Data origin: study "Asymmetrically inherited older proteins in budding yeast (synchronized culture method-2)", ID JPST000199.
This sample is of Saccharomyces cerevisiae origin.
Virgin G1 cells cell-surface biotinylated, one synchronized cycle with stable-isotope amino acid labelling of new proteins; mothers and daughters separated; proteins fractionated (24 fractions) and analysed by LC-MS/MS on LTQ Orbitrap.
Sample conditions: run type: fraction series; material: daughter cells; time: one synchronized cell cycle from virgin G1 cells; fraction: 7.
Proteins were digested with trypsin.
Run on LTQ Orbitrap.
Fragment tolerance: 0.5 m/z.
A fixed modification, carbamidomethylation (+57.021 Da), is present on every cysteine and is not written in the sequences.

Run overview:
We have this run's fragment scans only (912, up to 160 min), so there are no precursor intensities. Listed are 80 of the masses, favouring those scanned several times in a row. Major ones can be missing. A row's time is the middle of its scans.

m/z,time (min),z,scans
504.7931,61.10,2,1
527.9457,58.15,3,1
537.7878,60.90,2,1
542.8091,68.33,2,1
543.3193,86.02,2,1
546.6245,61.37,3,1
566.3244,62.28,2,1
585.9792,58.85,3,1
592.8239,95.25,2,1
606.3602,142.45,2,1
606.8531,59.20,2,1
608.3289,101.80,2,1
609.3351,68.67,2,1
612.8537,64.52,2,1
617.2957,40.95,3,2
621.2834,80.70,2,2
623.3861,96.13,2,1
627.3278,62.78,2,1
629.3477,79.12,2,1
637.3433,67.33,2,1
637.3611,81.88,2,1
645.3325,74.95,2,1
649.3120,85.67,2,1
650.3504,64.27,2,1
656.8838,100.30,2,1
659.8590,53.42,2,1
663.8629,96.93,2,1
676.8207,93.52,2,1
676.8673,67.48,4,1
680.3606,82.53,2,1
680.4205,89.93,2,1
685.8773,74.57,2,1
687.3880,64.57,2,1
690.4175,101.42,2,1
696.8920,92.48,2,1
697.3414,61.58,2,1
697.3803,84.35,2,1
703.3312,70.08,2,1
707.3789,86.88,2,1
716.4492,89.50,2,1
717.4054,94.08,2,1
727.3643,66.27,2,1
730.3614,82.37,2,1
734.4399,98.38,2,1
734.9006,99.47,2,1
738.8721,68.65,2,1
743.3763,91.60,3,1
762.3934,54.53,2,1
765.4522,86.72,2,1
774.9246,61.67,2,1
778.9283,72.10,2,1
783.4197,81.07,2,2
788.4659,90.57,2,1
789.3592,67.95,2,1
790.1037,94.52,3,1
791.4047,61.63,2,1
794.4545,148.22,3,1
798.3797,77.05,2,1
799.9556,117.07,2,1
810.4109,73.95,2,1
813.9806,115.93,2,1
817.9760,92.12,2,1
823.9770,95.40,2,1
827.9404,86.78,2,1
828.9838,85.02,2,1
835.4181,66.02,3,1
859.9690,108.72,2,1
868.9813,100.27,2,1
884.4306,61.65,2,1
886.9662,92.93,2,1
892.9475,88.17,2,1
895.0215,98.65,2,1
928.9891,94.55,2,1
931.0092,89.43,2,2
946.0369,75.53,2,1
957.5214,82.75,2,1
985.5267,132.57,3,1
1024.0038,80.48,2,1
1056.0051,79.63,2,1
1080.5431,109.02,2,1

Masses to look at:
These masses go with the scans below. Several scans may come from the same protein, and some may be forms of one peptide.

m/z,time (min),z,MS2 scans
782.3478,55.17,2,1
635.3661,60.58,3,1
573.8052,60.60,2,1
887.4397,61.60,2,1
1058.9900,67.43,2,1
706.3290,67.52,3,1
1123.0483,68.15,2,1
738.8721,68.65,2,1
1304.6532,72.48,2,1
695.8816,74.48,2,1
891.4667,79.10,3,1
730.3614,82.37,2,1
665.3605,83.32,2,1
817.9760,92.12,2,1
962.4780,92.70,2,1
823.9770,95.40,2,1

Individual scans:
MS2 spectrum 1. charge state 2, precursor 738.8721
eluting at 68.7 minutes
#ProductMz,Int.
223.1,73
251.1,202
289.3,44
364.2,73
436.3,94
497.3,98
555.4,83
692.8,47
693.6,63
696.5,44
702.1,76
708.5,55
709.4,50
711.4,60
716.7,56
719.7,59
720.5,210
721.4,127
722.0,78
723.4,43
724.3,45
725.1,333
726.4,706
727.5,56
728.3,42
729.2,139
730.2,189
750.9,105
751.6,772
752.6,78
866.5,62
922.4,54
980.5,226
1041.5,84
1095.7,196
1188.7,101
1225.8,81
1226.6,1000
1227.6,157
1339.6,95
Labelled peaks: 555.4 = y4, 751.6 = y6 +PV, 866.5 = y7 +D, 980.5 = y8 +N, 1095.7 = y9 +D, 1226.6 = y10 +M, 1339.6 = y11 +I, 251.1 = b2 +HI, 497.3 = b4 +MD, 726.4 = b6 +ND, 922.4 = b8 +PV, 364.2 = b3-H2O, 223.1 = a2, 730.2 = precursor-H2O^2, 727.5 = b6 M+1, 752.6 = y6 M+1, 1227.6 = y10 M+1
Possible peptides:
1. HIMDNDPVLFNR(+6.02)	99%
From: DNA-directed RNA polymerase II subunit RPB1 (RPO21, P04050)

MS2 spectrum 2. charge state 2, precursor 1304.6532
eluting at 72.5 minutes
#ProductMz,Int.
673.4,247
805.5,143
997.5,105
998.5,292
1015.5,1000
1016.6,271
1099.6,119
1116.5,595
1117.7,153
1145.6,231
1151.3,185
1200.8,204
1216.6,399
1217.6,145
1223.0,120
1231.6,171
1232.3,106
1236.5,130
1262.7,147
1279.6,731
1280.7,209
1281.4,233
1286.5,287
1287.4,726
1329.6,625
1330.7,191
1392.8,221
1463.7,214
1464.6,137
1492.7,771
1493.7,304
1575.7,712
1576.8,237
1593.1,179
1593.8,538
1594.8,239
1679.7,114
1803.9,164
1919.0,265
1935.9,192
Labelled peaks: 805.5 = y7, 1015.5 = y9 +PL, 1116.5 = y10 +T, 1279.6 = y11 +Y, 1392.8 = y12 +I, 1463.7 = y13 +A, 1679.7 = y15 +SE, 1935.9 = y17 +QQ, 1151.3 = y20^2 +LHD, 1200.8 = y21^2 +V, 673.4 = b6, 1145.6 = b10, 1216.6 = b11 +A, 1329.6 = b12 +I, 1492.7 = b13 +Y, 1593.8 = b14 +T, 1803.9 = b16 +PL, 1231.6 = b22^2, 997.5 = y9-H2O, 1099.6 = y10-NH3, 1262.7 = y11-NH3, 1575.7 = b14-H2O, 998.5 = b9-H2O or y9-NH3, 1117.7 = y10 M+1, 1217.6 = b11 M+1, 1280.7 = y11 M+1, 1330.7 = b12 M+1, 1464.6 = y13 M+1, 1493.7 = b13 M+1, 1576.8 = b14-H2O M+1, 1594.8 = b14 M+1
Possible peptides:
1. HAVLHDQQSEAIYTPLSTLNNEK	99%
From: 2-oxoglutarate dehydrogenase, mitochondrial (KGD1, P20967)

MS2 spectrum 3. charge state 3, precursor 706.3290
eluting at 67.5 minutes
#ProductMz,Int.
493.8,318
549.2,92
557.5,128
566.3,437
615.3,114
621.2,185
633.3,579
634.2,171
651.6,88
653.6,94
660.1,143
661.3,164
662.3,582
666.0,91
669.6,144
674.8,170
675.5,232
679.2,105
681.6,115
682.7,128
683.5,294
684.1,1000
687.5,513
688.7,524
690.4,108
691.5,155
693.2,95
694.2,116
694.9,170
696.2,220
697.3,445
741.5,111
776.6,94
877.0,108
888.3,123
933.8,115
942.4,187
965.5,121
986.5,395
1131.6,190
Labelled peaks: 662.3 = y6, 986.5 = y9 +PIN, 493.8 = y9^2, 688.7 = y12^2 +FNE, 888.3 = b8, 1131.6 = b10 +NE, 566.3 = b10^2, 942.4 = b17^2, 877.0 = b16-H2O^2
Possible peptides:
1. HANSGCNFNEPINDSIISK	90%
From: Histone deacetylase HDA1 (HDA1, P53973)

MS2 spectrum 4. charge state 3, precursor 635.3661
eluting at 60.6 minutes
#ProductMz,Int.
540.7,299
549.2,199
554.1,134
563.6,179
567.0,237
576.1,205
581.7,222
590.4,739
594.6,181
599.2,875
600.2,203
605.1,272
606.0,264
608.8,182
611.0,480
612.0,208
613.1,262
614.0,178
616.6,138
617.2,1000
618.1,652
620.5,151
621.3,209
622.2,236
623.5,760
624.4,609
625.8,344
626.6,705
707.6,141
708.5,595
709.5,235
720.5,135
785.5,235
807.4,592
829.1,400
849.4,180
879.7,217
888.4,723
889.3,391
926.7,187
Labelled peaks: 708.5 = y6, 807.4 = y7 +V, 785.5 = y13^2, 829.1 = y14^2 +S, 549.2 = b9^2, 599.2 = b10^2 +V, 720.5 = b12^2 +NE, 709.5 = y6 M+1
Possible peptides:
1. K(+6.02)LSK(+6.02)EEQELVNEQLAK(+6.02)	60%
From: eIF-2-alpha kinase activator GCN1 (GCN1, P33892), if the peptide is right

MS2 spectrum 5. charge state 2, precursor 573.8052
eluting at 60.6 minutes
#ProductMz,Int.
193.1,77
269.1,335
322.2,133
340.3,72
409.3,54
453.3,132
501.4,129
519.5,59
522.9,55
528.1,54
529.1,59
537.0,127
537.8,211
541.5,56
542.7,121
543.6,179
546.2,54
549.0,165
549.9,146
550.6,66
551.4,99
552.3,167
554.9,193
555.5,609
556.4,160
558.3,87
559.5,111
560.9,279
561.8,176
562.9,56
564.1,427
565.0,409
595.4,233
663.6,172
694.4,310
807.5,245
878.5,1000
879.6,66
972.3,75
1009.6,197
Labelled peaks: 409.3 = y3 +LDR(+6.02), 595.4 = y5 +GE, 694.4 = y6 +V, 807.5 = y7 +I, 878.5 = y8 +A, 1009.6 = y9 +M, 269.1 = b2 +HM, 340.3 = b3 +A, 453.3 = b4 +I, 552.3 = b5 +V, 322.2 = b3-H2O, 879.6 = y8 M+1
Possible peptides:
1. HMAIVGELDR(+6.02)	99%
From: Vacuolar protein sorting-associated protein 45 (VPS45, P38932)

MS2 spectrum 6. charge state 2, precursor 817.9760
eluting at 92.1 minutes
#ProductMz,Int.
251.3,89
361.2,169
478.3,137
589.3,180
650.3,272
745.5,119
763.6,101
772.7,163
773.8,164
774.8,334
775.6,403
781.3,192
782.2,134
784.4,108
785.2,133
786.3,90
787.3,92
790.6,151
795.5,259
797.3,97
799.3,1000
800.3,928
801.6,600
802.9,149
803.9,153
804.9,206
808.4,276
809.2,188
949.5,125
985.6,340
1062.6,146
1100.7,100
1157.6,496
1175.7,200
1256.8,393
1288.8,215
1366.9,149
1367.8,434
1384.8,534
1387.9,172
Labelled peaks: 985.6 = y9, 1100.7 = y10 +D, 1157.6 = y11 +G, 1256.8 = y12 +V, 1384.8 = y13 +Q, 251.3 = b2 +HI, 478.3 = b4 +QV, 650.3 = b6 +GD, 949.5 = b9 +GLE, 1062.6 = b10 +I, 1175.7 = b11 +L, 1288.8 = b12 +I, 1387.9 = b13 +V, 1366.9 = y13-H2O, 1367.8 = y13-NH3, 361.2 = b3-H2O
Possible peptides:
1. HIQVGDGLEILIVTK	99%
From: Proteasome subunit beta type-6 (PRE7, P23724)

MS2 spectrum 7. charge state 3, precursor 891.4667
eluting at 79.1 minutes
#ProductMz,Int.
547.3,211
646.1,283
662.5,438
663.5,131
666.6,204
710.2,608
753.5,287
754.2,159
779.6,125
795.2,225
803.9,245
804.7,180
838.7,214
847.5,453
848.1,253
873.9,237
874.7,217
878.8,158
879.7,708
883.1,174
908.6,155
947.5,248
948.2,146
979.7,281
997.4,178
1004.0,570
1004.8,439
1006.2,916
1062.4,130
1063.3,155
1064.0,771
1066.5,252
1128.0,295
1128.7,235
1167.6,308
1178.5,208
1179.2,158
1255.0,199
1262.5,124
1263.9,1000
Labelled peaks: nothing assigned
Possible peptides: not identified

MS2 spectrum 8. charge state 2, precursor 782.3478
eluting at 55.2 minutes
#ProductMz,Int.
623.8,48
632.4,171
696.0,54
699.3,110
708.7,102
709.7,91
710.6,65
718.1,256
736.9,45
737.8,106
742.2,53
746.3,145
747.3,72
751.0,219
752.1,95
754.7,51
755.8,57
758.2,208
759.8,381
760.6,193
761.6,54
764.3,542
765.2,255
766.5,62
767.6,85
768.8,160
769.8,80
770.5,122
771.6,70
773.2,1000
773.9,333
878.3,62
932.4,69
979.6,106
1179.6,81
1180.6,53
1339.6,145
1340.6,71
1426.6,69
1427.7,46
Labelled peaks: 632.4 = y5, 878.3 = y7 +MD, 979.6 = y8 +T, 1179.6 = y10 +SL, 1339.6 = y11 +C, 1426.6 = y12 +S, 932.4 = b8, 773.2 = precursor-H2O^2, 1180.6 = y10 M+1, 1340.6 = y11 M+1, 1427.7 = y12 M+1
Possible peptides:
1. HSCSLTMDEQLSR	99%
From: Pleckstrin homology domain protein OPY1 (OPY1, P38271)

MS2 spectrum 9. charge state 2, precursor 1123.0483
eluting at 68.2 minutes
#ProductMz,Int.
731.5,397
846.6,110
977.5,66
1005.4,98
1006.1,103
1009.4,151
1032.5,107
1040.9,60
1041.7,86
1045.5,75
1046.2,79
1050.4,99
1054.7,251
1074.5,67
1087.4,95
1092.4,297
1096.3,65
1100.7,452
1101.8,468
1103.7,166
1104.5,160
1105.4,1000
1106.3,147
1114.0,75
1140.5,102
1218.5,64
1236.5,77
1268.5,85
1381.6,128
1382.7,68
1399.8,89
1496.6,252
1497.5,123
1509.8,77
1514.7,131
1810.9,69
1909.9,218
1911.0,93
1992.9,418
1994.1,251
Labelled peaks: 731.5 = y7, 1009.4 = y9 +YD, 1140.5 = y10 +M, 1268.5 = y11 +Q, 1381.6 = y12 +L, 1509.8 = y13 +Q, 1810.9 = y16 +ATE, 1909.9 = y17 +V, 1006.1 = y18^2 +T, 1054.7 = y19^2 +P, 977.5 = b9, 1105.4 = b10 +Q, 1236.5 = b11 +M, 1399.8 = b12 +Y, 1514.7 = b13 +D, 1050.4 = b19^2, 1992.9 = y18-H2O, 1045.5 = y19-H2O^2, 1087.4 = b10-H2O, 1218.5 = b11-H2O, 1496.6 = b13-H2O, 846.6 = y8 or b8-H2O, 1114.0 = precursor-H2O^2, 1106.3 = b10 M+1, 1497.5 = b13-H2O M+1, 1911.0 = y17 M+1, 1994.1 = y18-H2O M+1
Possible peptides:
1. HPTVATEQLQMYDTQGNLAK	99%
From: 5'-3' exoribonuclease 2 (RAT1, Q02792)

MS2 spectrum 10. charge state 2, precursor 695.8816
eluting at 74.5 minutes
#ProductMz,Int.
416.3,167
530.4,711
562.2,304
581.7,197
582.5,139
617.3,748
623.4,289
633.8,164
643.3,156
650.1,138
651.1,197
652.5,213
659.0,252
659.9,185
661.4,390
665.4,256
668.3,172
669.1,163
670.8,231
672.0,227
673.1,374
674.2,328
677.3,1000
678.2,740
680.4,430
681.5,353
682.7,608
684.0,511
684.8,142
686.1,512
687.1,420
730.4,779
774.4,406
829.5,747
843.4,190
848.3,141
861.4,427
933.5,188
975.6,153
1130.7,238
Labelled peaks: 416.3 = y4, 530.4 = y5 +N, 617.3 = y6 +S, 730.4 = y7 +I, 829.5 = y8 +V, 1130.7 = y11 +SDV, 562.2 = b5, 661.4 = b6 +V, 774.4 = b7 +I, 861.4 = b8 +S, 975.6 = b9 +N, 643.3 = b6-H2O, 843.4 = b8-H2O
Possible peptides:
1. FISDVVISNPATK	99%
From: eIF-2-alpha kinase activator GCN1 (GCN1, P33892)

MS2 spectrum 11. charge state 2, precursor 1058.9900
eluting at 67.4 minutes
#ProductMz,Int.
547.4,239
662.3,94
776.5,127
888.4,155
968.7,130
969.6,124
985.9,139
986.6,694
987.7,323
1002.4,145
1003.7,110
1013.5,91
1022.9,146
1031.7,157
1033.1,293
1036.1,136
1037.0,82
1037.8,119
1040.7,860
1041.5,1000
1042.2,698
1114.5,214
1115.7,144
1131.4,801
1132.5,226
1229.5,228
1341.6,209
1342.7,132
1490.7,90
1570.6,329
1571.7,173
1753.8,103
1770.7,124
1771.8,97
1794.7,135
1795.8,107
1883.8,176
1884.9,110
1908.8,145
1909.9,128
The same neutral mass as scan 3, at another charge and at about the same time. The peaks in common include that scan's b8, b10, y6 and y9.
Labelled peaks: 547.4 = y5, 662.3 = y6 +D, 776.5 = y7 +N, 986.6 = y9 +PI, 1229.5 = y11 +NE, 1490.7 = y13 +NF, 1794.7 = y16 +SGC, 1908.8 = y17 +N, 888.4 = b8, 1002.4 = b9 +N, 1131.4 = b10 +E, 1341.6 = b12 +PI, 1570.6 = b14 +ND, 1770.7 = b16 +SI, 1883.8 = b17 +I, 985.9 = b18^2 +S, 1114.5 = b10-NH3, 1753.8 = b16-NH3, 987.7 = y9 M+1, 1132.5 = b10 M+1, 1342.7 = b12 M+1, 1571.7 = b14 M+1, 1771.8 = b16 M+1, 1795.8 = y16 M+1, 1884.9 = b17 M+1, 1909.9 = y17 M+1
Possible peptides:
1. HANSGCNFNEPINDSIISK	99%
From: Histone deacetylase HDA1 (HDA1, P53973)

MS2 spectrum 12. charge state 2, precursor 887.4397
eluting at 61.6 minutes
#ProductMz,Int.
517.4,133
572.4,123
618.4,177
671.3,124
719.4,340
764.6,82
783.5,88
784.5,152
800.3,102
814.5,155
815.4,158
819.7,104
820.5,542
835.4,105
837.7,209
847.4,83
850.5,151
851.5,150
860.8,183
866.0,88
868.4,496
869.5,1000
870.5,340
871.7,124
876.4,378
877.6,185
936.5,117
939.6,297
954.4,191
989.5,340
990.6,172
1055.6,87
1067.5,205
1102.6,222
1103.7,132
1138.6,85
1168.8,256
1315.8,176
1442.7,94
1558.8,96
Labelled peaks: 939.6 = y9, 1067.5 = y10 +Q, 1168.8 = y11 +T, 1315.8 = y12 +F, 1558.8 = y14 +DQ, 835.4 = b7
Possible peptides:
1. SQDQFTQLTTTNAANK(+6.02)	80%
From: Monothiol glutaredoxin-4 (GRX4, P32642), if the peptide is right

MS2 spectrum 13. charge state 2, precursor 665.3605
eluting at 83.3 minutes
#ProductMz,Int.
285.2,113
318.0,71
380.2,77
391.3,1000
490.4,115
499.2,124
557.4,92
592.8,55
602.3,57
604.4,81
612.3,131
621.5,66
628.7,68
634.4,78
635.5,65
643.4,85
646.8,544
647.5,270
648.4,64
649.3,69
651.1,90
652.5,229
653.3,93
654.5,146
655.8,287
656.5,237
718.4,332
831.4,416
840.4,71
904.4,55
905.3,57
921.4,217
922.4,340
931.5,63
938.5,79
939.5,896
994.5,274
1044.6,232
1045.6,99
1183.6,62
Labelled peaks: 602.3 = y5, 931.5 = y8 +ETV, 1044.6 = y9 +L, 285.2 = b2 +HF, 380.2 = b3-H2O, 938.5 = b8-NH3, 499.2 = a4, 655.8 = precursor-H2O^2, 1045.6 = y9 M+1
Possible peptides:
1. HFLETVVENLK isolated at M+1	40%
From: Biotin--protein ligase (BPL1, P48445), if the peptide is right

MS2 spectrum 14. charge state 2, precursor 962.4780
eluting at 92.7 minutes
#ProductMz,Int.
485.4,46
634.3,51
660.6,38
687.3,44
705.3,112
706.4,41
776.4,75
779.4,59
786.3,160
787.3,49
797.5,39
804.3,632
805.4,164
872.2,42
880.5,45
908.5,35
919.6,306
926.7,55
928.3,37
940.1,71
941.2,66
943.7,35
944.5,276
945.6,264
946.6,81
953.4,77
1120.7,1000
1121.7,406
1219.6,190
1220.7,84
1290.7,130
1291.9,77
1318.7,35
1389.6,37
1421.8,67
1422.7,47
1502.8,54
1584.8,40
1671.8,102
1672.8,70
Labelled peaks: 1120.7 = y10, 1219.6 = y11 +V, 1290.7 = y12 +A, 1421.8 = y13 +M, 1584.8 = y14 +Y, 1671.8 = y15 +S, 634.3 = b5, 705.3 = b6 +A, 804.3 = b7 +V, 687.3 = b6-H2O, 786.3 = b7-H2O, 776.4 = a7, 953.4 = precursor-H2O^2, 706.4 = b6 M+1, 805.4 = b7 M+1, 1121.7 = y10 M+1, 1220.7 = y11 M+1, 1291.9 = y12 M+1, 1422.7 = y13 M+1, 1672.8 = y15 M+1
Possible peptides:
1. HDSYMAVPYTVITEGIK	90%
From: 5-demethoxyubiquinone hydroxylase, mitochondrial (CAT5, P41735)

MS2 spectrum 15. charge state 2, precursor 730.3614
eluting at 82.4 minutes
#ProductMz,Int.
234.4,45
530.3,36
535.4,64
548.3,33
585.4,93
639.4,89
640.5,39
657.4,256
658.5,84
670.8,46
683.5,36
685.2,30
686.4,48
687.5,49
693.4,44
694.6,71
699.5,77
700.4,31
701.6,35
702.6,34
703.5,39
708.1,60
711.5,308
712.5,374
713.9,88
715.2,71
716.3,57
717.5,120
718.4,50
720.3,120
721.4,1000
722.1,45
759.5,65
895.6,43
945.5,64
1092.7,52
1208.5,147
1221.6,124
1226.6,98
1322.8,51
Labelled peaks: 759.5 = y7, 945.5 = y9 +SV, 1092.7 = y10 +F, 1221.6 = y11 +E, 1322.8 = y12 +T, 721.4 = precursor-H2O^2
Possible peptides:
1. HTEFSVGSLFDSK(+6.02)	90%
From: Outer spore wall protein 7 (OSW7, P43611)

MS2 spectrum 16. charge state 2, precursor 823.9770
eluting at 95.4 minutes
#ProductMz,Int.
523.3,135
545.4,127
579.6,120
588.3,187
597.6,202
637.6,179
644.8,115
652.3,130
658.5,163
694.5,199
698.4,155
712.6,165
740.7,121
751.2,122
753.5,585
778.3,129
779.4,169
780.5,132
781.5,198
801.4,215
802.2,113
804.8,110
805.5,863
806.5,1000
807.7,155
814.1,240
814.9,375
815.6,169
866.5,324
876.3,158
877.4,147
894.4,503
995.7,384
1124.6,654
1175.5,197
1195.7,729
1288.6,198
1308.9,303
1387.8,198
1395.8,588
Labelled peaks: 753.5 = y7, 866.5 = y8 +I, 995.7 = y9 +E, 1124.6 = y10 +E, 1195.7 = y11 +A, 1308.9 = y12 +I, 1395.8 = y13 +S, 698.4 = y13^2, 523.3 = b5, 652.3 = b6 +E, 781.5 = b7 +E, 894.4 = b8 +I, 1175.5 = b11 +PIA, 588.3 = b11^2, 1288.6 = b12 +I, 644.8 = b12^2, 1387.8 = b13 +V, 694.5 = b13^2, 876.3 = b8-H2O, 814.9 = precursor-H2O^2
Possible peptides:
1. HNSIAEEIPIAIVLK	99%
From: DNA-directed RNA polymerase III subunit RPC2 (RET1, P22276)

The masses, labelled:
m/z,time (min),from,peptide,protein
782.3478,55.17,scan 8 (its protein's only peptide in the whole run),HSCSLTMDEQLSR,OPY1 (rests on one peptide)
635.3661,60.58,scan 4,K(+6.02)LSK(+6.02)EEQELVNEQLAK(+6.02) (uncertain),"GCN1, if the peptide is right"
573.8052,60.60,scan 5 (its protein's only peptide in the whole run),HMAIVGELDR(+6.02),VPS45 (rests on one peptide)
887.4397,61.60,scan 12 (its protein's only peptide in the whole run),SQDQFTQLTTTNAANK(+6.02) (uncertain),"GRX4, if the peptide is right (rests on one peptide)"
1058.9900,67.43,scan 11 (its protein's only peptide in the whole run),HANSGCNFNEPINDSIISK,HDA1 (rests on one peptide)
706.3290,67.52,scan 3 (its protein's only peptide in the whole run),HANSGCNFNEPINDSIISK,HDA1 (rests on one peptide)
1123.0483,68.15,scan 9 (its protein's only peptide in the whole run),HPTVATEQLQMYDTQGNLAK,RAT1 (rests on one peptide)
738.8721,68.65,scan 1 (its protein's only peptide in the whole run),HIMDNDPVLFNR(+6.02),RPO21 (rests on one peptide)
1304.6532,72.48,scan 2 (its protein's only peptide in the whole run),HAVLHDQQSEAIYTPLSTLNNEK,KGD1 (rests on one peptide)
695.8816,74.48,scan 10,FISDVVISNPATK,GCN1
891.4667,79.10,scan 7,unknown,-
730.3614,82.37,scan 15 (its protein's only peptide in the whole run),HTEFSVGSLFDSK(+6.02),OSW7 (rests on one peptide)
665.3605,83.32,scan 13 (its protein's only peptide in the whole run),HFLETVVENLK isolated at M+1 (only a guess),"BPL1, if the peptide is right (rests on one peptide)"
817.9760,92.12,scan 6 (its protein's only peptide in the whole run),HIQVGDGLEILIVTK,PRE7 (rests on one peptide)
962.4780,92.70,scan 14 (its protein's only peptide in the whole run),HDSYMAVPYTVITEGIK,CAT5 (rests on one peptide)
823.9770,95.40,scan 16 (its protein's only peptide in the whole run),HNSIAEEIPIAIVLK,RET1 (rests on one peptide)